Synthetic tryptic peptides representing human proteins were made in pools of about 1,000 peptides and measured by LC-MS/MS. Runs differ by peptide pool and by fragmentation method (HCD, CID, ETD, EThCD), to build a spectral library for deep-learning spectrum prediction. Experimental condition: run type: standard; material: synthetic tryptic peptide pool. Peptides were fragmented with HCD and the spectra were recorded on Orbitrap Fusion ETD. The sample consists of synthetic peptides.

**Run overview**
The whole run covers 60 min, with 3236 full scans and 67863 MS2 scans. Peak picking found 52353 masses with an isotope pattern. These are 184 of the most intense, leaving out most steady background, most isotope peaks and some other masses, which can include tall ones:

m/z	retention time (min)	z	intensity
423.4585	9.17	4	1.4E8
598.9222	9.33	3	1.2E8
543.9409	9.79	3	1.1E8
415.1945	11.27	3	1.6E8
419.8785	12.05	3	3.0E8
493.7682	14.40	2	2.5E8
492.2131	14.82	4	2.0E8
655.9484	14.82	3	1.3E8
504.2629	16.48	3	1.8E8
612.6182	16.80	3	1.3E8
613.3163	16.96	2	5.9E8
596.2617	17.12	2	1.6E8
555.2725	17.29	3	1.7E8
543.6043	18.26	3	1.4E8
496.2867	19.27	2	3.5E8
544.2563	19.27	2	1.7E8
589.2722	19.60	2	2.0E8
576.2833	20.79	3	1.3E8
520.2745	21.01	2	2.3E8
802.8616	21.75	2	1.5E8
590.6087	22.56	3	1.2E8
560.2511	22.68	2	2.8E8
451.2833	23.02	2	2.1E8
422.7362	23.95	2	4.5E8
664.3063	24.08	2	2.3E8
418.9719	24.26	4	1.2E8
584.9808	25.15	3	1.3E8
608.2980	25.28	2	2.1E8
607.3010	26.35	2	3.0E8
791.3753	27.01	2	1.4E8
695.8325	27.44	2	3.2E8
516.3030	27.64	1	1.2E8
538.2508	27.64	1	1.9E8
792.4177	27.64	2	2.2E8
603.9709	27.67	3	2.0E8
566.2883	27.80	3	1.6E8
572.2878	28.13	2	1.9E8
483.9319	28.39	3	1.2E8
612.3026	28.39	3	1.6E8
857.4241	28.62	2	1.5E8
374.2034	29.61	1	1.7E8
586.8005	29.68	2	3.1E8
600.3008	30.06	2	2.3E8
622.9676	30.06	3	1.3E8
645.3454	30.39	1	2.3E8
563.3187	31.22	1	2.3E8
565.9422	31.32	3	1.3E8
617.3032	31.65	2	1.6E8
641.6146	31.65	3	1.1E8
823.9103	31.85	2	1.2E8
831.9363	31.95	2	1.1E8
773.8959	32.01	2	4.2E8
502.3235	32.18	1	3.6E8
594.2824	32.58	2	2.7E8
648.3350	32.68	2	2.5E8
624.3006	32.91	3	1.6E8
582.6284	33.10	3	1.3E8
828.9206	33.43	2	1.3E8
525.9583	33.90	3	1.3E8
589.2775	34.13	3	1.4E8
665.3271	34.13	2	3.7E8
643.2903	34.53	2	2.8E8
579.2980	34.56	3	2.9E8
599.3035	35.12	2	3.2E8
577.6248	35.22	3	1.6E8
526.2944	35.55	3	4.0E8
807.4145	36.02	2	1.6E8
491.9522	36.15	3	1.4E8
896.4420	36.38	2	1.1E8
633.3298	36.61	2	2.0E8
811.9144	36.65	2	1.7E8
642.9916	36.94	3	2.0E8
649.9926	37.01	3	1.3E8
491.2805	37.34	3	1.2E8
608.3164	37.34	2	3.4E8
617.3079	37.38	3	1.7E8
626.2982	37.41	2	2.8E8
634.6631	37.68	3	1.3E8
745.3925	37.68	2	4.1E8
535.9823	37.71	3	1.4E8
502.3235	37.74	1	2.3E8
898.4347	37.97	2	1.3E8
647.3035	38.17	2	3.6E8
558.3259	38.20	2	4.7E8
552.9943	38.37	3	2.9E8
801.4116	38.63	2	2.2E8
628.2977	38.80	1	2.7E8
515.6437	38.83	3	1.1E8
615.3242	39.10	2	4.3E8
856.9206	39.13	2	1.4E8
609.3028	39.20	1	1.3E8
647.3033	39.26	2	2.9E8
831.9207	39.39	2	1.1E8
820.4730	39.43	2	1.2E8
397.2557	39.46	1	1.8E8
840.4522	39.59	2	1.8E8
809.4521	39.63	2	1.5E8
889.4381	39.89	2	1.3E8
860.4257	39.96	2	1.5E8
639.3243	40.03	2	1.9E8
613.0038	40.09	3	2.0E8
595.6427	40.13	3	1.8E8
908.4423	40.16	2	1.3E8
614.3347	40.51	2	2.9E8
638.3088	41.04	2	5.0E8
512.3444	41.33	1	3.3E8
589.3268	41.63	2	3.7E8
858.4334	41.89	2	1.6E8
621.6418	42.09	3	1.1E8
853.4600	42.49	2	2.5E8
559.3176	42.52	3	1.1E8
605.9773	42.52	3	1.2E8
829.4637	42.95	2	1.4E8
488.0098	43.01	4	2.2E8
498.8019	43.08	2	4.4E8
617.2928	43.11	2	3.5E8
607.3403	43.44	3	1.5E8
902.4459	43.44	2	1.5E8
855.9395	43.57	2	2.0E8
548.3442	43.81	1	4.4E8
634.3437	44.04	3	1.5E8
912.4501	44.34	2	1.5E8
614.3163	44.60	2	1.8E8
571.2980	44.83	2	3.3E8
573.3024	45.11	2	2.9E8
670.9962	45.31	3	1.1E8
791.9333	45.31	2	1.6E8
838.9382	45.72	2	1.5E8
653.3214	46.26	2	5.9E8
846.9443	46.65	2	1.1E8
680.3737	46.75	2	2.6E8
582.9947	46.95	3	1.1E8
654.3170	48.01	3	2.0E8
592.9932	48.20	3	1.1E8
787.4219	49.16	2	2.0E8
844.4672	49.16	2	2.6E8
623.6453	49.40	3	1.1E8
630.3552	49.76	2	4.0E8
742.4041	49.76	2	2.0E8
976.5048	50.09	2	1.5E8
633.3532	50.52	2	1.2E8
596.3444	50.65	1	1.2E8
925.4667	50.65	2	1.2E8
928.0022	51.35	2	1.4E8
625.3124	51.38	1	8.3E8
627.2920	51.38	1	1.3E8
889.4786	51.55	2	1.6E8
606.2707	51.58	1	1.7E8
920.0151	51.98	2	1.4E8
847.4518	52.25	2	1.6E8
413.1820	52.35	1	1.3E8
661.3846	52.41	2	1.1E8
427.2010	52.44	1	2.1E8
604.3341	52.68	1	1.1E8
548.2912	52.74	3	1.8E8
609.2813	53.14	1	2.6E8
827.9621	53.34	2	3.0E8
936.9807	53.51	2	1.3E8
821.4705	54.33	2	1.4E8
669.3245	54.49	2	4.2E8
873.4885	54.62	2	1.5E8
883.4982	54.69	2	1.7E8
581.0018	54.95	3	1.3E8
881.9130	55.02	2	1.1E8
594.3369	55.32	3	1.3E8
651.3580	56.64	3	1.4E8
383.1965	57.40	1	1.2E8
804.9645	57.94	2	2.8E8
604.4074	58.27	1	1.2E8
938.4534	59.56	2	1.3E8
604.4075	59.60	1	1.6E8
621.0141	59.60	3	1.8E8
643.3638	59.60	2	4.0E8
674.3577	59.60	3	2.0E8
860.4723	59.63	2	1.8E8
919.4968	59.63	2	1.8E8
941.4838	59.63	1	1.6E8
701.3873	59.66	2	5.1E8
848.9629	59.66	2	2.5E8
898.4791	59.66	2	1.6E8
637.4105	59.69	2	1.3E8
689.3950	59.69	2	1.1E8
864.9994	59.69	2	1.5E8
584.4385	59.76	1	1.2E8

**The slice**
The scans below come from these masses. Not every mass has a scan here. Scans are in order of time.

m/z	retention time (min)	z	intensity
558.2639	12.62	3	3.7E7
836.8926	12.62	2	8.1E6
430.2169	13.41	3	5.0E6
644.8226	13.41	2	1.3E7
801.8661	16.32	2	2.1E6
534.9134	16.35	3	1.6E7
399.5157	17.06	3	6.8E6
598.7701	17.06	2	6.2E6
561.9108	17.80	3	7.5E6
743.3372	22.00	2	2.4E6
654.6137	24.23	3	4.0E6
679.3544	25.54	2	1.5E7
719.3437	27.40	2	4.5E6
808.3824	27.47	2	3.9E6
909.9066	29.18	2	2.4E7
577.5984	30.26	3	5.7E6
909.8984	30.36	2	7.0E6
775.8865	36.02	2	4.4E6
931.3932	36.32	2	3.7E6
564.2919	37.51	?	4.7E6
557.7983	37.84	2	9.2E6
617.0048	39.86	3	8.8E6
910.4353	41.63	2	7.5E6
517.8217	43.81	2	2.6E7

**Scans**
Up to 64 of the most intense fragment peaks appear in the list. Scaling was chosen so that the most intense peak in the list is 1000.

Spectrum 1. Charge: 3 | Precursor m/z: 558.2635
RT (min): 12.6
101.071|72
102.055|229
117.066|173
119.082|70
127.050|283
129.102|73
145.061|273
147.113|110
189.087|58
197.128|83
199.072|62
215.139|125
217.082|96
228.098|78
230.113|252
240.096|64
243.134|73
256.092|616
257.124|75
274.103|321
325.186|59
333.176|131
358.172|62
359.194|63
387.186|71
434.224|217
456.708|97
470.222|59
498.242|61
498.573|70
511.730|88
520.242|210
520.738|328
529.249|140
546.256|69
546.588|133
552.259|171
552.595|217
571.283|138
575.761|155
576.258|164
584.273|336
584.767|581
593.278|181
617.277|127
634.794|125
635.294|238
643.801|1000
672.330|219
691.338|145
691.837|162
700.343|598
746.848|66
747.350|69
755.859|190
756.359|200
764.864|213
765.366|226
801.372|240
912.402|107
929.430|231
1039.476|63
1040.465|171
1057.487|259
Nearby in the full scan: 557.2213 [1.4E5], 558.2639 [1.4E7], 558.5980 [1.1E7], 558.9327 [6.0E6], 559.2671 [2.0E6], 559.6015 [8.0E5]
Putative peptide: GSELTQQQETHTGEK
Estimated probability: 99%
Peak identities: [(101.071, "Imm-Q"), (102.055, "Imm-E"), (117.066, "a2"), (127.050, "b2-H2O"), (129.102, "y1-H2O"), (145.061, "b2"), (147.113, "y1"), (189.087, "internal SE-CO"), (197.128, "internal LT-H2O"), (199.072, "internal SE-H2O"), (215.139, "internal LT"), (217.082, "internal SE"), (230.113, "internal TQ"), (243.134, "internal EL"), (256.092, "b3-H2O"), (257.124, "internal QQ"), (274.103, "b3"), (333.176, "y3"), (358.172, "internal TQQ"), (359.194, "a4"), (387.186, "b4"), (434.224, "y4"), (456.708, "y8-NH3²⁺"), (470.222, "b5-H2O"), (520.242, "y9-H2O²⁺"), (520.738, "y9-NH3²⁺"), (529.249, "y9²⁺"), (552.259, "precursor-H2O³⁺"), (552.595, "precursor-H2O³⁺+i"), (571.283, "y5"), (584.273, "y10-H2O²⁺"), (584.767, "y10-NH3²⁺"), (593.278, "y10²⁺"), (634.794, "y11-H2O²⁺"), (635.294, "y11-NH3²⁺"), (643.801, "y11²⁺"), (672.330, "y6"), (691.338, "y12-H2O²⁺"), (691.837, "y12-NH3²⁺"), (700.343, "y12²⁺"), (755.859, "y13-H2O²⁺"), (756.359, "y13-NH3²⁺"), (764.864, "y13²⁺"), (765.366, "y13²⁺+i"), (801.372, "y7"), (912.402, "y8-NH3"), (929.430, "y8"), (1039.476, "y9-H2O"), (1040.465, "y9-NH3"), (1057.487, "y9")]

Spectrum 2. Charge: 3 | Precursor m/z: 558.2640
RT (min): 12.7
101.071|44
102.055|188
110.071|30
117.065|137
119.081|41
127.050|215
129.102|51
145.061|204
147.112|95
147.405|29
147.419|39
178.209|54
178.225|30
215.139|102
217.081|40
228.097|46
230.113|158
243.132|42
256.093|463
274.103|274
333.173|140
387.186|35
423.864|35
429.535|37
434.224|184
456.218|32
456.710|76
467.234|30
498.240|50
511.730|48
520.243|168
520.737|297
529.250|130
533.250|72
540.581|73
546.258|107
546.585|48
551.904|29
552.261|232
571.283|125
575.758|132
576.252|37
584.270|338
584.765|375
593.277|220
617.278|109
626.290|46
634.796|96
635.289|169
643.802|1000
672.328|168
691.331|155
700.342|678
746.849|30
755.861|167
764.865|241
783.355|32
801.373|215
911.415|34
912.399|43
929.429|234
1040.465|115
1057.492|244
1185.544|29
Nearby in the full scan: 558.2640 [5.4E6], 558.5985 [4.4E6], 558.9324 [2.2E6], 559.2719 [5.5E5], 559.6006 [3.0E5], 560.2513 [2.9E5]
Same precursor as scan 1 and at about the same time. Shared peaks include scan 1's y7, y8, y9, y9²⁺, y10²⁺, y11²⁺, y12²⁺ and y13²⁺.
Putative peptide: GSELTQQQETHTGEK
Estimated probability: 99%
Peak identities: [(101.071, "Imm-Q"), (102.055, "Imm-E"), (110.071, "Imm-H"), (117.065, "a2"), (127.050, "b2-H2O"), (129.102, "y1-H2O"), (145.061, "b2"), (147.112, "y1"), (215.139, "internal LT"), (217.081, "internal SE"), (230.113, "internal TQ"), (243.132, "internal EL"), (256.093, "b3-H2O"), (274.103, "b3"), (333.173, "y3"), (387.186, "b4"), (434.224, "y4"), (456.218, "y8-H2O²⁺"), (456.710, "y8-NH3²⁺"), (467.234, "y12³⁺"), (520.243, "y9-H2O²⁺"), (520.737, "y9-NH3²⁺"), (529.250, "y9²⁺"), (552.261, "precursor-H2O³⁺"), (571.283, "y5"), (584.270, "y10-H2O²⁺"), (584.765, "y10-NH3²⁺"), (593.277, "y10²⁺"), (634.796, "y11-H2O²⁺"), (635.289, "y11-NH3²⁺"), (643.802, "y11²⁺"), (672.328, "y6"), (691.331, "y12-H2O²⁺"), (700.342, "y12²⁺"), (755.861, "y13-H2O²⁺"), (764.865, "y13²⁺"), (783.355, "y7-H2O"), (801.373, "y7"), (911.415, "y8-H2O"), (912.399, "y8-NH3"), (929.429, "y8"), (1040.465, "y9-NH3"), (1057.492, "y9"), (1185.544, "y10")]

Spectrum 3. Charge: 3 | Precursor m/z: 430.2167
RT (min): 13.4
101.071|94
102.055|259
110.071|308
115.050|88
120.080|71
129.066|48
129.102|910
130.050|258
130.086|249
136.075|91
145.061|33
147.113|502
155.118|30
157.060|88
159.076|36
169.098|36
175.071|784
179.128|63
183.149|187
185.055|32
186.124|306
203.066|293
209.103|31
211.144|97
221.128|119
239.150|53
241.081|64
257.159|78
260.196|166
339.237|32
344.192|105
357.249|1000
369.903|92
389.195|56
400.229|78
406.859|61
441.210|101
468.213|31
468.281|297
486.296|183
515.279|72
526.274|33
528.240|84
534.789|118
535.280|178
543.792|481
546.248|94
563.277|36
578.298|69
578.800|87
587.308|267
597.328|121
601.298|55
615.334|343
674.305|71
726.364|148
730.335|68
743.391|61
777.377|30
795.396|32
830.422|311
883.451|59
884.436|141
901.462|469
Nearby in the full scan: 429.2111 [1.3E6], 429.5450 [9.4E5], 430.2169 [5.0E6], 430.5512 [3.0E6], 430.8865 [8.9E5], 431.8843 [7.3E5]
Putative peptide: DSGKASQEEPLK
Estimated probability: 99%
Peak identities: [(101.071, "Imm-Q"), (102.055, "Imm-E"), (129.102, "y1-H2O"), (130.086, "y1-NH3"), (145.061, "internal SG"), (147.113, "y1"), (159.076, "internal AS"), (175.071, "a2"), (179.128, "y3²⁺"), (183.149, "internal PL-CO"), (185.055, "b2-H2O"), (186.124, "internal GK"), (203.066, "b2"), (211.144, "internal PL"), (257.159, "internal GKA"), (260.196, "y2"), (339.237, "y3-H2O"), (344.192, "internal SGKA"), (357.249, "y3"), (441.210, "b5-H2O"), (468.281, "y4-H2O"), (486.296, "y4"), (515.279, "y9²⁺"), (528.240, "b6-H2O"), (534.789, "y10-H2O²⁺"), (535.280, "y10-NH3²⁺"), (543.792, "y10²⁺"), (546.248, "b6"), (578.298, "y11-H2O²⁺"), (578.800, "y11-NH3²⁺"), (587.308, "y11²⁺"), (597.328, "y5-H2O"), (615.334, "y5"), (674.305, "b7"), (726.364, "y6-NH3"), (743.391, "y6"), (830.422, "y7"), (883.451, "y8-H2O"), (884.436, "y8-NH3"), (901.462, "y8")]

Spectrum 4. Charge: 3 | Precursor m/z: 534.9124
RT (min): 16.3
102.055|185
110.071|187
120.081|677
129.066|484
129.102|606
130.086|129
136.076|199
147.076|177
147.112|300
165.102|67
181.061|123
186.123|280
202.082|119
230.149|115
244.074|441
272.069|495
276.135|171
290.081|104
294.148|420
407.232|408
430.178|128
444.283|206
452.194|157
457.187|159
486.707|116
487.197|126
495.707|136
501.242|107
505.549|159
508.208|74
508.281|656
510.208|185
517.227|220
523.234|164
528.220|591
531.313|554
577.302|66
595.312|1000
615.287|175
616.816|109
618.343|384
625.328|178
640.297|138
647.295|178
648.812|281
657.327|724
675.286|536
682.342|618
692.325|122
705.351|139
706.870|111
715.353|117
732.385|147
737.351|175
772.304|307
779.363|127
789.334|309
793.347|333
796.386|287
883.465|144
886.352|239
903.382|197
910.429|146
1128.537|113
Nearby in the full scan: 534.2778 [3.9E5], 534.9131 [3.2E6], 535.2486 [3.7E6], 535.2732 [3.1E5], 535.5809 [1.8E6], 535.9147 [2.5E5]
Putative peptide: EC(cam)GKAFNNSSTLM(ox)K
Estimated probability: 99%
Peak identities: [(102.055, "a1"), (120.081, "Imm-F"), (129.102, "y1-H2O"), (130.086, "y1-NH3"), (147.112, "y1"), (186.123, "internal GK"), (202.082, "internal NS"), (230.149, "y2-CH4SO"), (272.069, "b2-H2O"), (276.135, "y2-H2O"), (290.081, "b2"), (294.148, "y2"), (407.232, "y3"), (444.283, "y4-CH4SO"), (452.194, "b8-H2O²⁺"), (457.187, "b4-H2O"), (495.707, "b9-H2O²⁺"), (508.281, "y4"), (528.220, "b5-H2O"), (531.313, "y5-CH4SO"), (577.302, "y5-H2O"), (595.312, "y5"), (618.343, "y6-CH4SO"), (625.328, "y12-CH4SO²⁺"), (648.812, "y12-NH3²⁺"), (657.327, "y12²⁺"), (675.286, "b6-H2O"), (682.342, "y6"), (705.351, "y13-CH4SO²⁺"), (732.385, "y7-CH4SO"), (737.351, "y13²⁺"), (779.363, "y7-NH3"), (789.334, "b7-H2O"), (796.386, "y7"), (903.382, "b8-H2O"), (910.429, "y8"), (1128.537, "y10")]

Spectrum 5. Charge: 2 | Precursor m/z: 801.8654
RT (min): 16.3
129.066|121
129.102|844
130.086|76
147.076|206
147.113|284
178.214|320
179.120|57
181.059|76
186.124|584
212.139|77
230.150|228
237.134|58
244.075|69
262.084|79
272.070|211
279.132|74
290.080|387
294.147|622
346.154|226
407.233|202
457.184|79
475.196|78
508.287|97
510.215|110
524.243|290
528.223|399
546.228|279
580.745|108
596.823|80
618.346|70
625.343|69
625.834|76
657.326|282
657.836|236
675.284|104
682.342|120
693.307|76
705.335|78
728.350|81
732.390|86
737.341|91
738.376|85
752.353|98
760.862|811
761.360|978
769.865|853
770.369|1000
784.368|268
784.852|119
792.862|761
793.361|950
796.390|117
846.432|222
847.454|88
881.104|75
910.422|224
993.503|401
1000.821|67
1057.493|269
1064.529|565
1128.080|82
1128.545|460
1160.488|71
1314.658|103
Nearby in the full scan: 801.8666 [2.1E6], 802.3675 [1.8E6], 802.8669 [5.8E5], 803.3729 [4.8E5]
The same neutral mass as scan 4, in a different charge state and at about the same time. The peaks in common include that scan's y3, y4, y6, y7, y8, y10, y12²⁺ and y13²⁺.
Putative peptide: EC(cam)GKAFNNSSTLM(ox)K
Estimated probability: 99%
Peak identities: [(129.102, "y1-H2O"), (130.086, "y1-NH3"), (147.113, "y1"), (230.150, "y2-CH4SO"), (262.084, "a2"), (272.070, "b2-H2O"), (290.080, "b2"), (294.147, "y2"), (346.154, "internal C(cam)GK"), (407.233, "y3"), (457.184, "b4-H2O"), (475.196, "b4"), (508.287, "y4"), (528.223, "b5-H2O"), (546.228, "b5"), (618.346, "y6-CH4SO"), (657.326, "y12²⁺"), (657.836, "y12²⁺+i"), (675.284, "b6-H2O"), (682.342, "y6"), (693.307, "b6"), (705.335, "y13-CH4SO²⁺"), (728.350, "y13-H2O²⁺"), (732.390, "y7-CH4SO"), (737.341, "y13²⁺"), (769.865, "precursor-CH4SO²⁺"), (770.369, "precursor-CH4SO²⁺+i"), (792.862, "precursor-H2O²⁺"), (793.361, "precursor-NH3²⁺"), (796.390, "y7"), (846.432, "y8-CH4SO"), (910.422, "y8"), (993.503, "y9-CH4SO"), (1057.493, "y9"), (1064.529, "y10-CH4SO"), (1128.545, "y10")]

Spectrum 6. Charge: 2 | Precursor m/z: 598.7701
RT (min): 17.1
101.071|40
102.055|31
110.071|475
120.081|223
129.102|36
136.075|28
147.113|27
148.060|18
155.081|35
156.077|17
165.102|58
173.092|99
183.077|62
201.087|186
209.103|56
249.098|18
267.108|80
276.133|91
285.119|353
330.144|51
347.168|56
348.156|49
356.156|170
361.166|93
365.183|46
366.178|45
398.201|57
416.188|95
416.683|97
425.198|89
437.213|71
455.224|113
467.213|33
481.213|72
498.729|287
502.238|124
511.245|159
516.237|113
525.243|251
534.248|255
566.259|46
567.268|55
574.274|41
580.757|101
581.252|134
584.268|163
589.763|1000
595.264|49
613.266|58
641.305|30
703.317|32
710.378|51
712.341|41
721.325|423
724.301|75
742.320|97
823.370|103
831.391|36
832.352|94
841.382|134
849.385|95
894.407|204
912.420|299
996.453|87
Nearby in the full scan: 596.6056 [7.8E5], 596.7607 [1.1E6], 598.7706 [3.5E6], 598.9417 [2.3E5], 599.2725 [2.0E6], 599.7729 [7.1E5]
Putative peptide: EAFQHEVAHE
Estimated probability: 99%
Peak identities: [(101.071, "Imm-Q"), (102.055, "a1"), (110.071, "Imm-H"), (120.081, "Imm-F"), (148.060, "y1"), (173.092, "a2"), (183.077, "b2-H2O"), (201.087, "b2"), (209.103, "internal AH"), (267.108, "y2-H2O"), (276.133, "internal FQ"), (285.119, "y2"), (330.144, "b3-H2O"), (347.168, "internal AFQ"), (348.156, "b3"), (356.156, "y3"), (361.166, "y6²⁺"), (366.178, "internal HEV"), (416.188, "y7-H2O²⁺"), (416.683, "y7-NH3²⁺"), (425.198, "y7²⁺"), (437.213, "y4-H2O"), (455.224, "y4"), (498.729, "y8²⁺"), (516.237, "b9-H2O²⁺"), (525.243, "b9²⁺"), (534.248, "y9²⁺"), (566.259, "y5-H2O"), (584.268, "y5"), (589.763, "precursor-H2O²⁺"), (595.264, "b5-H2O"), (613.266, "b5"), (703.317, "y6-H2O"), (721.325, "y6"), (724.301, "b6-H2O"), (742.320, "b6"), (823.370, "b7-H2O"), (832.352, "y7-NH3"), (841.382, "b7"), (849.385, "y7"), (894.407, "b8-H2O"), (912.420, "b8"), (996.453, "y8")]

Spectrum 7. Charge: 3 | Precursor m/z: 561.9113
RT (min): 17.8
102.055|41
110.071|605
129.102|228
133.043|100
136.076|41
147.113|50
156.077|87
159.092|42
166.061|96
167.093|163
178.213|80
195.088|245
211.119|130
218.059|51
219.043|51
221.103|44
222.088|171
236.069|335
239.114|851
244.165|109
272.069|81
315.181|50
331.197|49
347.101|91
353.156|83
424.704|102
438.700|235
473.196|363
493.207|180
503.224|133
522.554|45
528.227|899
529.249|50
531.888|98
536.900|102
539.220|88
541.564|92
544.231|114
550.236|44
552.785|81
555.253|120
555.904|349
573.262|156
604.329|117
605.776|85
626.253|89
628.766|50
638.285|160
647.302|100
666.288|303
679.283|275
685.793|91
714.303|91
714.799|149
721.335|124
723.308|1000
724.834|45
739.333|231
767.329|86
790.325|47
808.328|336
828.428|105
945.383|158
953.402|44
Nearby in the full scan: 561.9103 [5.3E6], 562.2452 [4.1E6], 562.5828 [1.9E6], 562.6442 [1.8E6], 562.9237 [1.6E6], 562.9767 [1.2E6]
Putative peptide: THNGESLHEWKEC(cam)G
Estimated probability: 99%
Peak identities: [(102.055, "Imm-E"), (110.071, "Imm-H"), (133.043, "Imm-C(cam)"), (159.092, "Imm-W"), (211.119, "a2"), (218.059, "y2-H2O"), (221.103, "b2-H2O"), (236.069, "y2"), (239.114, "b2"), (315.181, "internal WK"), (347.101, "y3-H2O"), (353.156, "b3"), (438.700, "b8²⁺"), (473.196, "y7²⁺"), (493.207, "y4"), (503.224, "b9²⁺"), (528.227, "y13³⁺"), (539.220, "b5"), (555.904, "precursor-H2O³⁺"), (573.262, "internal EWKE"), (626.253, "b6"), (628.766, "y10-H2O²⁺"), (666.288, "y11²⁺"), (679.283, "y5"), (714.303, "y12-H2O²⁺"), (714.799, "y12-NH3²⁺"), (723.308, "y12²⁺"), (724.834, "b12²⁺"), (739.333, "b7"), (790.325, "y6-H2O"), (808.328, "y6"), (945.383, "y7")]

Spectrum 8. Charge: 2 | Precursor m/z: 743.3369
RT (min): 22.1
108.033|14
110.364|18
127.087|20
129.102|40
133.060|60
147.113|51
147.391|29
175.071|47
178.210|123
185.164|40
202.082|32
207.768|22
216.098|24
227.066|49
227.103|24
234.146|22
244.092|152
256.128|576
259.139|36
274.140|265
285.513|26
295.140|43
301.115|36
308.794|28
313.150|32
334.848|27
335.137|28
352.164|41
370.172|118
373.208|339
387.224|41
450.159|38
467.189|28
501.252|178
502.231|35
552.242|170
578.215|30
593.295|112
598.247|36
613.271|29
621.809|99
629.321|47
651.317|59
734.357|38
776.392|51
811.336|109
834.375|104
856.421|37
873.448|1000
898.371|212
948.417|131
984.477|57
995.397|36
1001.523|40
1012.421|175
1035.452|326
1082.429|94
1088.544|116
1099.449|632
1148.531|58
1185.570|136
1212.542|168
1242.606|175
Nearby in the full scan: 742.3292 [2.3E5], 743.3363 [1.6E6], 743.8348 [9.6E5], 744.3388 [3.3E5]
Putative peptide: SSVISNSC(cam)VTM(ox)ER
Estimated probability: 99%
Peak identities: [(175.071, "b2"), (202.082, "internal SN"), (256.128, "b3-H2O"), (274.140, "b3"), (387.224, "b4"), (552.242, "y4"), (598.247, "y10-NH3²⁺"), (651.317, "y5"), (811.336, "y6"), (834.375, "y7-CH4SO"), (898.371, "y7"), (948.417, "y8-CH4SO"), (995.397, "y8-NH3"), (1012.421, "y8"), (1035.452, "y9-CH4SO"), (1082.429, "y9-NH3"), (1099.449, "y9"), (1148.531, "y10-CH4SO"), (1212.542, "y10")]

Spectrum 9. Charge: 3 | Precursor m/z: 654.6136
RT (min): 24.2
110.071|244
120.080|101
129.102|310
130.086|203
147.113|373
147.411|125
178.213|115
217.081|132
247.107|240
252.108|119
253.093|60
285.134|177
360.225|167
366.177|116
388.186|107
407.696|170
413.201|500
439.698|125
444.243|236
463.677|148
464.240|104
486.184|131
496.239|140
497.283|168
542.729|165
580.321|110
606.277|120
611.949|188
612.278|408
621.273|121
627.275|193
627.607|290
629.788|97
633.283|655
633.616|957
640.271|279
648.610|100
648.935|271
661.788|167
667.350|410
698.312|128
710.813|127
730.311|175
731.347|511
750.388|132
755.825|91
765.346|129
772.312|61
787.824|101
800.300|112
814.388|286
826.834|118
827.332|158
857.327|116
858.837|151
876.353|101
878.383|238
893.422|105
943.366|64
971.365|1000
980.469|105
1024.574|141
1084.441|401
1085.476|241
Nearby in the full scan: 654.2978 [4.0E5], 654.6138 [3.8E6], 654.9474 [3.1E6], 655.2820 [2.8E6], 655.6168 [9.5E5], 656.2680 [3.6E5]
Putative peptide: (pyro)-QYLDHC(cam)GNLM(ox)SM(ox)HNVK
Estimated probability: 99%
Peak identities: [(110.071, "Imm-H"), (129.102, "y1-H2O"), (130.086, "y1-NH3"), (147.113, "y1"), (247.107, "a2"), (252.108, "internal HN"), (253.093, "internal DH"), (360.225, "y3"), (366.177, "y6²⁺"), (388.186, "b3"), (407.696, "y7-CH4SO²⁺"), (439.698, "y7²⁺"), (464.240, "y8-CH4SO²⁺"), (486.184, "b8²⁺"), (496.239, "y8²⁺"), (497.283, "y4"), (542.729, "b9²⁺"), (580.321, "y5-CH4SO"), (612.278, "a5"), (629.788, "y11-CH4SO²⁺"), (633.283, "precursor-CH4SO³⁺"), (633.616, "precursor-CH4SO³⁺+i"), (640.271, "b5"), (648.610, "precursor-H2O³⁺"), (648.935, "precursor-NH3³⁺"), (661.788, "y11²⁺"), (667.350, "y6-CH4SO"), (698.312, "y12-CH4SO²⁺"), (730.311, "y12²⁺"), (731.347, "y6"), (755.825, "y13-CH4SO²⁺"), (772.312, "a6"), (787.824, "y13²⁺"), (800.300, "b6"), (814.388, "y7-CH4SO"), (857.327, "b7"), (858.837, "b14²⁺"), (878.383, "y7"), (943.366, "a8"), (971.365, "b8"), (1084.441, "b9")]

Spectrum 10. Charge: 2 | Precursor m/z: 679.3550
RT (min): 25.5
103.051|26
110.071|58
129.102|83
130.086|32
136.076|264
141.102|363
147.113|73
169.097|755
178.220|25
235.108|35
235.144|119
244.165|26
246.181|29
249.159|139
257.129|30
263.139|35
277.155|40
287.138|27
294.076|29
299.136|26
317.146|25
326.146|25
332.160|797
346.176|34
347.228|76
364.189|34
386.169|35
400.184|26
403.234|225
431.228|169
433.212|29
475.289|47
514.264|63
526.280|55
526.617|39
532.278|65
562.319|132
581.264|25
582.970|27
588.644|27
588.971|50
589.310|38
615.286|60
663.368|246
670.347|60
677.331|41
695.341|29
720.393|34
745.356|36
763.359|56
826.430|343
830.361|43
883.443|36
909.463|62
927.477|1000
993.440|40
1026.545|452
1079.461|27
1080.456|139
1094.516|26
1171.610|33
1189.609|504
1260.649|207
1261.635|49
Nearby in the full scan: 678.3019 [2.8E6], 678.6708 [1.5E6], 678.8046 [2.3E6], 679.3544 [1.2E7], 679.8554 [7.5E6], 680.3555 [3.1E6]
Putative peptide: PAYVTYTSQTVK
Estimated probability: 99%
Peak identities: [(129.102, "y1-H2O"), (130.086, "y1-NH3"), (136.076, "Imm-Y"), (141.102, "a2"), (147.113, "y1"), (169.097, "b2"), (235.108, "internal AY"), (235.144, "internal YV-CO"), (246.181, "y2"), (263.139, "internal YV"), (299.136, "internal TSQ-H2O"), (317.146, "internal TSQ"), (332.160, "b3"), (346.176, "internal YVT-H2O"), (347.228, "y3"), (364.189, "internal YVT"), (403.234, "a4"), (431.228, "b4"), (475.289, "y4"), (514.264, "b5-H2O"), (532.278, "b5"), (562.319, "y5"), (663.368, "y6"), (670.347, "precursor-H2O²⁺"), (677.331, "b6-H2O"), (695.341, "b6"), (826.430, "y7"), (909.463, "y8-H2O"), (927.477, "y8"), (1026.545, "y9"), (1094.516, "b10-H2O"), (1189.609, "y10"), (1260.649, "y11"), (1261.635, "y11+i")]

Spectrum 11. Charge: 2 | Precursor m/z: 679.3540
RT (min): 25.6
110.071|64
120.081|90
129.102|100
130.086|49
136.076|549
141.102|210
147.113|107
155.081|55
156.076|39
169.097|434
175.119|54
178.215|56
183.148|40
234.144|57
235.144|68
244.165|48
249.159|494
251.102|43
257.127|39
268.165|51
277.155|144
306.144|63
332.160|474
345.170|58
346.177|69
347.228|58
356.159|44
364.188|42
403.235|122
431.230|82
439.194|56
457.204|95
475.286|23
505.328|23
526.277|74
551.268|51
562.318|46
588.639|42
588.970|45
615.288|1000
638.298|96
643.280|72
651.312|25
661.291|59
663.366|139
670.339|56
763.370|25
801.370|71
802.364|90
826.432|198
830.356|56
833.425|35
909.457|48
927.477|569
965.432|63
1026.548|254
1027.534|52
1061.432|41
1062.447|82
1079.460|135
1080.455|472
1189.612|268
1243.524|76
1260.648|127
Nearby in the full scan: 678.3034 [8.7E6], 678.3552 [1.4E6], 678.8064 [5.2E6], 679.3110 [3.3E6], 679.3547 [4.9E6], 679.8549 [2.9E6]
The same precursor as scan 10 and at about the same time. Recurring here: that scan's y4, y5, y6, y7, y8, y9, y10 and y11.
Putative peptide: PAYVTYTSQTVK
Estimated probability: 99%
Peak identities: [(129.102, "y1-H2O"), (130.086, "y1-NH3"), (136.076, "Imm-Y"), (141.102, "a2"), (147.113, "y1"), (169.097, "b2"), (332.160, "b3"), (346.177, "internal YVT-H2O"), (347.228, "y3"), (364.188, "internal YVT"), (403.235, "a4"), (431.230, "b4"), (475.286, "y4"), (562.318, "y5"), (663.366, "y6"), (826.432, "y7"), (927.477, "y8"), (1026.548, "y9"), (1189.612, "y10"), (1260.648, "y11")]

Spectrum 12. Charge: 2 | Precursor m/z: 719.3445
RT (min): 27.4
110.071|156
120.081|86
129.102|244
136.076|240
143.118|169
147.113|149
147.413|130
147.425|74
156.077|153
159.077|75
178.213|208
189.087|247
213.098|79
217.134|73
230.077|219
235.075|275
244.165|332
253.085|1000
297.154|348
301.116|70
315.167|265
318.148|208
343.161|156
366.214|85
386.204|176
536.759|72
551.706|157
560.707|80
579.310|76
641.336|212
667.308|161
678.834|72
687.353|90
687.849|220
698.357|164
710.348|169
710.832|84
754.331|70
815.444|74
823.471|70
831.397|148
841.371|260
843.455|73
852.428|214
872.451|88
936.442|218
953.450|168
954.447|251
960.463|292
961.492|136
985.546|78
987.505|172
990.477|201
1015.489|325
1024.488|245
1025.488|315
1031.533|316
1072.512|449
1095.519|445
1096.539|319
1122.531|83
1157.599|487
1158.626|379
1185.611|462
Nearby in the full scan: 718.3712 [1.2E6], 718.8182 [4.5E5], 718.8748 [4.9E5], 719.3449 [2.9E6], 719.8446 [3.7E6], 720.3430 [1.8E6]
Putative peptide: GDGIAARGPGYGIM(ox)S
Estimated probability: 99%
Peak identities: [(136.076, "Imm-Y"), (189.087, "y2-CH4SO"), (230.077, "b3"), (235.075, "y2-H2O"), (253.085, "y2"), (315.167, "a4"), (318.148, "internal PGY"), (343.161, "b4"), (536.759, "b12²⁺"), (641.336, "b7"), (687.353, "precursor-CH4SO²⁺"), (698.357, "b8"), (710.832, "precursor-NH3²⁺"), (852.428, "b10"), (953.450, "y9"), (987.505, "a11"), (1015.489, "b11"), (1024.488, "y10"), (1025.488, "y10+i"), (1031.533, "y11-CH4SO"), (1072.512, "b12"), (1095.519, "y11"), (1096.539, "y11+i")]

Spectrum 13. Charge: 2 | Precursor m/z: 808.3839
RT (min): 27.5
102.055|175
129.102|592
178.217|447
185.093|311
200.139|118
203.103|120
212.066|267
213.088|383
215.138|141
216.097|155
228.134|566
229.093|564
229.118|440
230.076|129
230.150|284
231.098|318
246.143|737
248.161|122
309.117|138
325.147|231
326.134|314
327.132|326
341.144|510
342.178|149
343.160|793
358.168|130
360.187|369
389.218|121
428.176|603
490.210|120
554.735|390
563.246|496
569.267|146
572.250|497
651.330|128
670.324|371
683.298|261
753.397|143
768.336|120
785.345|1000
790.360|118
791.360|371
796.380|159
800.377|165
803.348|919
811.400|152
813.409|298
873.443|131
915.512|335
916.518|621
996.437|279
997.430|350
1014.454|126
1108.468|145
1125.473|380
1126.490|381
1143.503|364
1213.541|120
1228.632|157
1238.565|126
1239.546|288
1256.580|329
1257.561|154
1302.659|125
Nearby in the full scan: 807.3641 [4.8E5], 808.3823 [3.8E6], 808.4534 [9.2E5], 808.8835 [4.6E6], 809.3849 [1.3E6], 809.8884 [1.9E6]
Putative peptide: ETNTKNDPNELNNL
Estimated probability: 90%
Peak identities: [(102.055, "a1"), (203.103, "a2"), (213.088, "b2-H2O"), (216.097, "internal TN"), (228.134, "y2-H2O"), (229.093, "internal NN"), (229.118, "y2-NH3"), (230.076, "internal ND"), (230.150, "internal TK"), (231.098, "b2"), (246.143, "y2"), (327.132, "b3-H2O"), (341.144, "internal PNE"), (342.178, "y3-H2O"), (343.160, "y3-NH3"), (358.168, "internal KND"), (360.187, "y3"), (428.176, "b4-H2O"), (563.246, "b10-H2O²⁺"), (572.250, "b10²⁺"), (670.324, "b6-H2O"), (785.345, "b7-H2O"), (796.380, "y7-NH3"), (803.348, "b7"), (813.409, "y7"), (996.437, "b9-H2O"), (997.430, "b9-NH3"), (1014.454, "b9"), (1125.473, "b10-H2O"), (1126.490, "b10-NH3"), (1143.503, "b10"), (1238.565, "b11-H2O"), (1239.546, "b11-NH3"), (1256.580, "b11")]

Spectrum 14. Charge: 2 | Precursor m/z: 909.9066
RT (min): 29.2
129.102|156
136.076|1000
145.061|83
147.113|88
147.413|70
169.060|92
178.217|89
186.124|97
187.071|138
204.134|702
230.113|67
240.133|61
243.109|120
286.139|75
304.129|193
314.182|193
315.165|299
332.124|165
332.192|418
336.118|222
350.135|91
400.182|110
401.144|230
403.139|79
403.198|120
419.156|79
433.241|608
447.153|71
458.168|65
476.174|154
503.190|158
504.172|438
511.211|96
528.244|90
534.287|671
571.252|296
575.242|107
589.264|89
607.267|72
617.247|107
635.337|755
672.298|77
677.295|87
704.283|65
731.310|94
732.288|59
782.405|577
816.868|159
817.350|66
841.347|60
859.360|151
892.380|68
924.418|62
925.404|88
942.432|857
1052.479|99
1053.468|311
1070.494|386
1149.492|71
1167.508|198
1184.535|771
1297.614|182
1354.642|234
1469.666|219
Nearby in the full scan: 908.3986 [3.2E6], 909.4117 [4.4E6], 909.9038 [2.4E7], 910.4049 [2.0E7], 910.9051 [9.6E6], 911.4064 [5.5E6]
Putative peptide: EGYN(deam)GLNQC(cam)FTTTQGK
Estimated probability: 99%
Peak identities: [(129.102, "y1-H2O"), (136.076, "Imm-Y"), (147.113, "y1"), (169.060, "b2-H2O"), (186.124, "y2-H2O"), (187.071, "b2"), (204.134, "y2"), (230.113, "internal TQ"), (243.109, "internal NQ"), (286.139, "internal N(deam)GL"), (314.182, "y3-H2O"), (315.165, "y3-NH3"), (332.124, "b3-H2O"), (332.192, "y3"), (336.118, "internal GYN(deam)"), (350.135, "b3"), (400.182, "internal N(deam)GLN"), (403.139, "internal NQC(cam)"), (433.241, "y4"), (447.153, "b4-H2O"), (504.172, "b5-H2O"), (534.287, "y5"), (635.337, "y6"), (732.288, "b7-NH3"), (782.405, "y7"), (816.868, "y14²⁺"), (859.360, "b8-H2O"), (924.418, "y8-H2O"), (925.404, "y8-NH3"), (942.432, "y8"), (1052.479, "y9-H2O"), (1053.468, "y9-NH3"), (1070.494, "y9"), (1167.508, "y10-NH3"), (1184.535, "y10"), (1297.614, "y11"), (1354.642, "y12"), (1469.666, "y13")]

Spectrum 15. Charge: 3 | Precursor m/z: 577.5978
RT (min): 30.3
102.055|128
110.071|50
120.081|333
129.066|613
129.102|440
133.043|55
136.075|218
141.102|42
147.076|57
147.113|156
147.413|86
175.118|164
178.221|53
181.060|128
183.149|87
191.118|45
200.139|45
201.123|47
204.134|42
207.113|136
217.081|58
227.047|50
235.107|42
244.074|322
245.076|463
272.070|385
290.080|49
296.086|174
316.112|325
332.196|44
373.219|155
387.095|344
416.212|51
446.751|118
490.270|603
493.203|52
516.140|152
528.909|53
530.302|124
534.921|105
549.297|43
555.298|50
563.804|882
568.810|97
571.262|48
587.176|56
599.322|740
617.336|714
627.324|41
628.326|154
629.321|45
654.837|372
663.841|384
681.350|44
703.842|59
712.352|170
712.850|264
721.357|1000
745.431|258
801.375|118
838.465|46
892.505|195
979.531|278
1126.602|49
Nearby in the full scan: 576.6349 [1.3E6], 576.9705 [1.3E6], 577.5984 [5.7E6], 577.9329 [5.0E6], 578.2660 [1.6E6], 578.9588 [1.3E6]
Putative peptide: EC(cam)DEAFSFKSNLQR
Estimated probability: 99%
Peak identities: [(102.055, "a1"), (120.081, "Imm-F"), (133.043, "Imm-C(cam)"), (175.118, "y1"), (207.113, "internal FS-CO"), (217.081, "internal DE-CO"), (235.107, "internal FS"), (245.076, "internal DE"), (272.070, "b2-H2O"), (290.080, "b2"), (316.112, "internal DEA"), (373.219, "y6²⁺"), (387.095, "b3-H2O"), (446.751, "y7²⁺"), (490.270, "y8²⁺"), (516.140, "b4-H2O"), (530.302, "y4"), (563.804, "y9²⁺"), (587.176, "b5-H2O"), (599.322, "y10²⁺"), (617.336, "y5"), (654.837, "y11-H2O²⁺"), (663.841, "y11²⁺"), (712.352, "y12-H2O²⁺"), (712.850, "y12-NH3²⁺"), (721.357, "y12²⁺"), (745.431, "y6"), (801.375, "y13²⁺"), (892.505, "y7"), (979.531, "y8"), (1126.602, "y9")]

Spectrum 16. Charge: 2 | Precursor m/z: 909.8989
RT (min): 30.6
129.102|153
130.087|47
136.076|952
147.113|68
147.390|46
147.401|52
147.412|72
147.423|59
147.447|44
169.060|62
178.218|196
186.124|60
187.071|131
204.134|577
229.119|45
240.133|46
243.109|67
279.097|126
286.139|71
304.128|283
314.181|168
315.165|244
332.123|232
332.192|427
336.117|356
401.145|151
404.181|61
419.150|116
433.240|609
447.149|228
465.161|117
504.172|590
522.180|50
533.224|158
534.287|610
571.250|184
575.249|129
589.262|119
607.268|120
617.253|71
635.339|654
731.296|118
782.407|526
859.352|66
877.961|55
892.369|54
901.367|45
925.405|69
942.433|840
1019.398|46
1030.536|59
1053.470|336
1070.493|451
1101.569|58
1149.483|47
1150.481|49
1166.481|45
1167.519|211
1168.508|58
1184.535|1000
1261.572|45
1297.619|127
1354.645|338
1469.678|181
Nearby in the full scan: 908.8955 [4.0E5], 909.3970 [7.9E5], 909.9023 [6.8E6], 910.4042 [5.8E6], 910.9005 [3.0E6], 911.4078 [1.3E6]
The same precursor as scan 14. Recurring here: that scan's y6, y7, y8, y9, y10, y11, y12 and y13.
Putative peptide: EGYN(deam)GLNQC(cam)FTTTQGK
Estimated probability: 99%
Peak identities: [(129.102, "y1-H2O"), (130.087, "y1-NH3"), (136.076, "Imm-Y"), (147.113, "y1"), (169.060, "b2-H2O"), (186.124, "y2-H2O"), (187.071, "b2"), (204.134, "y2"), (243.109, "internal NQ"), (279.097, "internal YN(deam)"), (286.139, "internal N(deam)GL"), (314.181, "y3-H2O"), (315.165, "y3-NH3"), (332.123, "b3-H2O"), (332.192, "y3"), (336.117, "internal GYN(deam)"), (433.240, "y4"), (447.149, "b4-H2O"), (465.161, "b4"), (504.172, "b5-H2O"), (522.180, "b5"), (534.287, "y5"), (617.253, "b6-H2O"), (635.339, "y6"), (731.296, "b7-H2O"), (782.407, "y7"), (859.352, "b8-H2O"), (925.405, "y8-NH3"), (942.433, "y8"), (1053.470, "y9-NH3"), (1070.493, "y9"), (1184.535, "y10"), (1297.619, "y11"), (1354.645, "y12"), (1469.678, "y13")]

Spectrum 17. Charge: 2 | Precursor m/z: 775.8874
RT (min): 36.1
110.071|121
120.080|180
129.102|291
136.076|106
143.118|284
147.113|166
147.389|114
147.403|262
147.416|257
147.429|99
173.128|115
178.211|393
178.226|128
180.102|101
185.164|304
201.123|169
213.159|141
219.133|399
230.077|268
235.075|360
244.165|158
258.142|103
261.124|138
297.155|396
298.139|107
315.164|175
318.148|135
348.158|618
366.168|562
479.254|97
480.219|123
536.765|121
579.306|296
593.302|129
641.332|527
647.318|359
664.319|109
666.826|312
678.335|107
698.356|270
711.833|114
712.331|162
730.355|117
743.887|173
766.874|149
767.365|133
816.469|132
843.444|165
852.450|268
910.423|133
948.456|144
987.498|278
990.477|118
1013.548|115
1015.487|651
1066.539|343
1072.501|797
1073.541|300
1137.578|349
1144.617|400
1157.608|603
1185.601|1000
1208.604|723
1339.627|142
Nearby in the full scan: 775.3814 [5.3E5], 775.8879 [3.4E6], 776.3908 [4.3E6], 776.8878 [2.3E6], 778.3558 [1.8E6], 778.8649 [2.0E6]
Relative to scan 12, the neutral mass is about 113.09 Da heavier. Shared peaks include that scan's b3, b7, b8, b11, b12 and b12²⁺. Shifted by that mass: that scan's y2 to 366.168 (y3 here), y9 to 1066.539 (y10 here), y10 to 1137.578 (y11 here), y11 to 1208.604 (y12 here).
Putative peptide: GDGIAARGPGYGIM(ox)SI
Estimated probability: 99%
Peak identities: [(136.076, "Imm-Y"), (201.123, "y2-H2O"), (219.133, "y2"), (230.077, "b3"), (235.075, "internal M(ox)S"), (261.124, "internal IM(ox)"), (318.148, "internal PGY"), (348.158, "y3-H2O"), (366.168, "y3"), (479.254, "y4"), (536.765, "b12²⁺"), (593.302, "b13²⁺"), (641.332, "b7"), (666.826, "b14²⁺"), (698.356, "b8"), (743.887, "precursor-CH4SO²⁺"), (766.874, "precursor-H2O²⁺"), (767.365, "precursor-NH3²⁺"), (852.450, "b10"), (910.423, "y9"), (987.498, "a11"), (1015.487, "b11"), (1066.539, "y10"), (1072.501, "b12"), (1137.578, "y11"), (1144.617, "y12-CH4SO"), (1157.608, "a13"), (1185.601, "b13"), (1208.604, "y12")]

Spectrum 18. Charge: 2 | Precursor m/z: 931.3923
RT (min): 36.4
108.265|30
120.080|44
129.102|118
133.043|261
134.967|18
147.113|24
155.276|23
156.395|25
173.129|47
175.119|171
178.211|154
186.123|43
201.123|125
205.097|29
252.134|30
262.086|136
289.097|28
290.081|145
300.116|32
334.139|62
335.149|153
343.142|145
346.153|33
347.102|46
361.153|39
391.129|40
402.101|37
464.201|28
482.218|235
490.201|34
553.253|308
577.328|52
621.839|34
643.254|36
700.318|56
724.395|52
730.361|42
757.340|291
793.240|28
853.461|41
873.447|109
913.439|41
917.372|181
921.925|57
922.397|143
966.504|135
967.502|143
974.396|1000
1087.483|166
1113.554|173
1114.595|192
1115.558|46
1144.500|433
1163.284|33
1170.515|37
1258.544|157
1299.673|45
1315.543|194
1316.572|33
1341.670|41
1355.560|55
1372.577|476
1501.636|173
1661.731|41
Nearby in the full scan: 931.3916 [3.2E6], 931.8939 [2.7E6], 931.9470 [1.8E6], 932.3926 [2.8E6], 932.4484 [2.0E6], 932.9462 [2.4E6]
Putative peptide: VTC(cam)EGGNGLGC(cam)GFAFC(cam)R
Estimated probability: 99%
Peak identities: [(120.080, "Imm-F"), (133.043, "Imm-C(cam)"), (173.129, "a2"), (175.119, "y1"), (201.123, "b2"), (205.097, "internal GF"), (262.086, "internal TC(cam)"), (290.081, "internal C(cam)E"), (335.149, "y2"), (343.142, "b3-H2O"), (347.102, "internal C(cam)EG"), (361.153, "b3"), (391.129, "internal TC(cam)E"), (464.201, "y3-H2O"), (482.218, "y3"), (490.201, "b4"), (553.253, "y4"), (700.318, "y5"), (757.340, "y6"), (917.372, "y7"), (974.396, "y8"), (1087.483, "y9"), (1144.500, "y10"), (1258.544, "y11"), (1355.560, "y13-NH3"), (1372.577, "y13"), (1501.636, "y14")]

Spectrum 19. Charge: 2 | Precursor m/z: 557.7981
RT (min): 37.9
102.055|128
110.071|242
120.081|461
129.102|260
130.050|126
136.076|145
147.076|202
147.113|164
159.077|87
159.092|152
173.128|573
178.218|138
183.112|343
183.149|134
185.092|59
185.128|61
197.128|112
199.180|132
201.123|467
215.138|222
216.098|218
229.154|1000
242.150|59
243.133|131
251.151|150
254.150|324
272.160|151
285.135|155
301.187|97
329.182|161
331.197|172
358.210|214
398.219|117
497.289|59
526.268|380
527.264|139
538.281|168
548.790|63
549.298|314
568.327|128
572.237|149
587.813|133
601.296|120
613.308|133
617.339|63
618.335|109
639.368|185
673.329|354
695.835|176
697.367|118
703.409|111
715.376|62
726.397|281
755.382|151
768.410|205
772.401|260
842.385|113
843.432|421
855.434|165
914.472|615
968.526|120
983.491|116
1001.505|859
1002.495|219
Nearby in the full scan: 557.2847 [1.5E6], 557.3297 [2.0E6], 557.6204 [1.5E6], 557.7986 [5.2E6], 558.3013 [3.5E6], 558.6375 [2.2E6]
Putative peptide: ISAAVFHLEQ
Estimated probability: 98%
Peak identities: [(102.055, "Imm-E"), (110.071, "Imm-H"), (120.081, "Imm-F"), (130.050, "y1-NH3"), (147.076, "y1"), (159.077, "internal SA"), (173.128, "a2"), (183.112, "b2-H2O"), (201.123, "b2"), (215.138, "internal LE-CO"), (242.150, "internal AAV"), (243.133, "internal LE"), (251.151, "internal HL"), (254.150, "b3-H2O"), (272.160, "b3"), (285.135, "internal FH"), (329.182, "internal SAAV"), (398.219, "internal FHL"), (497.289, "internal VFHL"), (526.268, "y4"), (527.264, "internal FHLE"), (548.790, "precursor-H2O²⁺"), (673.329, "y5"), (726.397, "b7"), (755.382, "y6-NH3"), (772.401, "y6"), (843.432, "y7"), (914.472, "y8"), (968.526, "b9"), (983.491, "y9-H2O"), (1001.505, "y9"), (1002.495, "y9+i")]

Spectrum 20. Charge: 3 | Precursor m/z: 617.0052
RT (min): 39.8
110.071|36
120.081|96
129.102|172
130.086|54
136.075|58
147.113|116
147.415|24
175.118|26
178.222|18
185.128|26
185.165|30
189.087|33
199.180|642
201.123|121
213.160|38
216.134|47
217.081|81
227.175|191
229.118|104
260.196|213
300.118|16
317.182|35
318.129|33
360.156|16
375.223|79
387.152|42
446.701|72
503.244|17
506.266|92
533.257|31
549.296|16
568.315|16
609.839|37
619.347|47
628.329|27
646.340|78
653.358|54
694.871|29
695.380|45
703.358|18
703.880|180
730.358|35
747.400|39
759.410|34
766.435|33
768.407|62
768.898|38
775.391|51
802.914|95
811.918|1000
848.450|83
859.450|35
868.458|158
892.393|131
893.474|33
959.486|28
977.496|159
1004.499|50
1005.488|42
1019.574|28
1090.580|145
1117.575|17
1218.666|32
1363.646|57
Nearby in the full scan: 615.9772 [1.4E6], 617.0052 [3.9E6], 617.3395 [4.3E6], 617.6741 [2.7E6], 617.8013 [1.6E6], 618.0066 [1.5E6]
Putative peptide: IISETSKIETQIMDIK
Estimated probability: 99%
Peak identities: [(129.102, "y1-H2O"), (130.086, "y1-NH3"), (147.113, "y1"), (189.087, "internal TS"), (199.180, "a2"), (201.123, "internal IS"), (216.134, "internal SK"), (217.081, "internal SE"), (227.175, "b2"), (229.118, "internal DI"), (260.196, "y2"), (300.118, "internal SET-H2O"), (317.182, "internal TSK"), (318.129, "internal SET"), (360.156, "internal IMD"), (375.223, "y3"), (506.266, "y4"), (609.839, "y10²⁺"), (619.347, "y5"), (653.358, "y11²⁺"), (694.871, "y12-H2O²⁺"), (695.380, "y12-H2O²⁺+i"), (703.880, "y12²⁺"), (747.400, "y6"), (768.407, "y13²⁺"), (768.898, "y13²⁺+i"), (802.914, "y14-H2O²⁺"), (811.918, "y14²⁺"), (848.450, "y7"), (859.450, "y15-H2O²⁺"), (868.458, "y15²⁺"), (959.486, "y8-H2O"), (977.496, "y8"), (1090.580, "y9"), (1218.666, "y10")]

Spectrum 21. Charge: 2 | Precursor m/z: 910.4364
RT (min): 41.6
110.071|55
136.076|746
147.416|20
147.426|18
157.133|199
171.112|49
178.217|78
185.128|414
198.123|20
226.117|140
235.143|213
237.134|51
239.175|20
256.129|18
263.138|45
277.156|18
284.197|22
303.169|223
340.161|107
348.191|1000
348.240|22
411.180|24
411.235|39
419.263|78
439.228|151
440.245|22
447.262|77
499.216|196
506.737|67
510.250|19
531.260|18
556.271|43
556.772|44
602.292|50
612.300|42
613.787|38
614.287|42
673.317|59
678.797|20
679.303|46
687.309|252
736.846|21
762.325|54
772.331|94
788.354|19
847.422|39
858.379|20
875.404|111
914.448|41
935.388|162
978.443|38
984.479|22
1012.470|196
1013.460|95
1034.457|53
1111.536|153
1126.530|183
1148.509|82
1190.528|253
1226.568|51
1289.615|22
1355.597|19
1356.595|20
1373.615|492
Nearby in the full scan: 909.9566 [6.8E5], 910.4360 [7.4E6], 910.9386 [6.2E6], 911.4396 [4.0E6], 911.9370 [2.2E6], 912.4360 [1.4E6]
Putative peptide: AIYVPQNVYC(cam)IHVDE
Estimated probability: 99%
Peak identities: [(110.071, "Imm-H"), (136.076, "Imm-Y"), (157.133, "a2"), (185.128, "b2"), (198.123, "internal PQ-CO"), (226.117, "internal PQ"), (235.143, "internal YV-CO"), (237.134, "internal HV"), (263.138, "internal YV"), (277.156, "internal IY"), (340.161, "internal PQN"), (348.191, "b3"), (411.180, "internal C(cam)IH"), (419.263, "a4"), (439.228, "internal VPQN"), (447.262, "b4"), (499.216, "y4"), (510.250, "internal C(cam)IHV"), (602.292, "internal PQNVY"), (612.300, "y5"), (678.797, "y11-NH3²⁺"), (687.309, "y11²⁺"), (736.846, "y12²⁺"), (762.325, "internal PQNVYC(cam)"), (772.331, "y6"), (935.388, "y7"), (1034.457, "y8"), (1148.509, "y9"), (1355.597, "y11-H2O"), (1356.595, "y11-NH3"), (1373.615, "y11")]

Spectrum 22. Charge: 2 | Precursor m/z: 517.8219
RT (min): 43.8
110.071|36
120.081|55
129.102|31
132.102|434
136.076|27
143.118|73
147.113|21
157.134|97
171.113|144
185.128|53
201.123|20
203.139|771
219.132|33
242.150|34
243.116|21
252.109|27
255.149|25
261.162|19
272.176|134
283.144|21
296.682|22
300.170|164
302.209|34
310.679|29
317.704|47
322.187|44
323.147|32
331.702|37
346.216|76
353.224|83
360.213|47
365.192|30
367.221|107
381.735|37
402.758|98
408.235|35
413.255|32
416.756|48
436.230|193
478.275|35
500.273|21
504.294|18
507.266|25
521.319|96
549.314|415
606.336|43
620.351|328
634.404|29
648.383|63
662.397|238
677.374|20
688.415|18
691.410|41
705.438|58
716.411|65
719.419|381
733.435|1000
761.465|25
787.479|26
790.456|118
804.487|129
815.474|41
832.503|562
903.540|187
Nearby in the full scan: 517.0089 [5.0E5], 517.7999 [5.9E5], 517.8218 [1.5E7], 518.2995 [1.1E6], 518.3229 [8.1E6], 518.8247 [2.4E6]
Putative peptide: IAHNIIAVAL
Estimated probability: 99%
Peak identities: [(110.071, "Imm-H"), (132.102, "y1"), (143.118, "internal AV-CO"), (157.134, "a2"), (171.113, "internal AV"), (185.128, "b2"), (203.139, "y2"), (242.150, "internal AVA"), (252.109, "internal HN"), (302.209, "y3"), (322.187, "b3"), (323.147, "internal AHN"), (331.702, "b6²⁺"), (365.192, "internal HNI"), (367.221, "b7²⁺"), (408.235, "a4"), (416.756, "b8²⁺"), (436.230, "b4"), (478.275, "internal HNII"), (521.319, "a5"), (549.314, "b5"), (634.404, "a6"), (662.397, "b6"), (705.438, "a7"), (716.411, "b7-NH3"), (733.435, "b7"), (815.474, "b8-NH3"), (832.503, "b8"), (903.540, "b9")]

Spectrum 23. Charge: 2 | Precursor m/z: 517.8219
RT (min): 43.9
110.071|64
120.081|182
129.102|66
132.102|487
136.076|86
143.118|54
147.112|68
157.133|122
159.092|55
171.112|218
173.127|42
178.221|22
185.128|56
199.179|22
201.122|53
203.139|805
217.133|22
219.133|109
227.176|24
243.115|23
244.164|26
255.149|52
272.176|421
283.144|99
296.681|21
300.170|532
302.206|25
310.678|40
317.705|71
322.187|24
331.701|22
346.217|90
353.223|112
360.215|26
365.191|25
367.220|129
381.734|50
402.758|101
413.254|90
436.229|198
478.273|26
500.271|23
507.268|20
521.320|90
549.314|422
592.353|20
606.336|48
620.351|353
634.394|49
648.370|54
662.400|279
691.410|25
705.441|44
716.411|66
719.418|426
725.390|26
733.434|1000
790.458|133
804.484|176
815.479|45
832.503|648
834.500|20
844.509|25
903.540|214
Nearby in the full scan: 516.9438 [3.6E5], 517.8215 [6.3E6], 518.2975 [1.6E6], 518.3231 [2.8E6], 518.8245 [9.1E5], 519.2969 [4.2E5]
The same precursor as scan 22 and at about the same time. The peaks in common include scan 22's b6²⁺, b7, b7²⁺, b8, b9, y1, y2 and y3.
Putative peptide: IAHNIIAVAL
Estimated probability: 99%
Peak identities: [(110.071, "Imm-H"), (132.102, "y1"), (143.118, "internal AV-CO"), (157.133, "a2"), (171.112, "internal AV"), (185.128, "b2"), (199.179, "internal II-CO"), (203.139, "y2"), (227.176, "internal II"), (302.206, "y3"), (322.187, "b3"), (331.701, "b6²⁺"), (365.191, "internal HNI"), (367.220, "b7²⁺"), (436.229, "b4"), (478.273, "internal HNII"), (521.320, "a5"), (549.314, "b5"), (634.394, "a6"), (662.400, "b6"), (705.441, "a7"), (716.411, "b7-NH3"), (733.434, "b7"), (815.479, "b8-NH3"), (832.503, "b8"), (903.540, "b9")]

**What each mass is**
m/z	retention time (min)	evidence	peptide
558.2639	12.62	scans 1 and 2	GSELTQQQETHTGEK
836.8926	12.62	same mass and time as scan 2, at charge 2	GSELTQQQETHTGEK
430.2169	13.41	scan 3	DSGKASQEEPLK
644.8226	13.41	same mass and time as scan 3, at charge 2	DSGKASQEEPLK
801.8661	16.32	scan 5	EC(cam)GKAFNNSSTLM(ox)K
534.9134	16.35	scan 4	EC(cam)GKAFNNSSTLM(ox)K
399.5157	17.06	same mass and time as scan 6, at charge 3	EAFQHEVAHE
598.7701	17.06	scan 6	EAFQHEVAHE
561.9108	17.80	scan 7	THNGESLHEWKEC(cam)G
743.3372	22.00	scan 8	SSVISNSC(cam)VTM(ox)ER
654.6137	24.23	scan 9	(pyro)-QYLDHC(cam)GNLM(ox)SM(ox)HNVK
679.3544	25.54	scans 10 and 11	PAYVTYTSQTVK
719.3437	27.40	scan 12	GDGIAARGPGYGIM(ox)S
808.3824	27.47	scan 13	ETNTKNDPNELNNL
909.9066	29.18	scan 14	EGYN(deam)GLNQC(cam)FTTTQGK
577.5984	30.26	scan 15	EC(cam)DEAFSFKSNLQR
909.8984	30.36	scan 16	EGYN(deam)GLNQC(cam)FTTTQGK
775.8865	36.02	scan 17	GDGIAARGPGYGIM(ox)SI
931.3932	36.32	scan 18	VTC(cam)EGGNGLGC(cam)GFAFC(cam)R
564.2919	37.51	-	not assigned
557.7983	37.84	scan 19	ISAAVFHLEQ
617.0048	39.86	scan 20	IISETSKIETQIMDIK
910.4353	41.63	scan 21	AIYVPQNVYC(cam)IHVDE
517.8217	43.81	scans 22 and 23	IAHNIIAVAL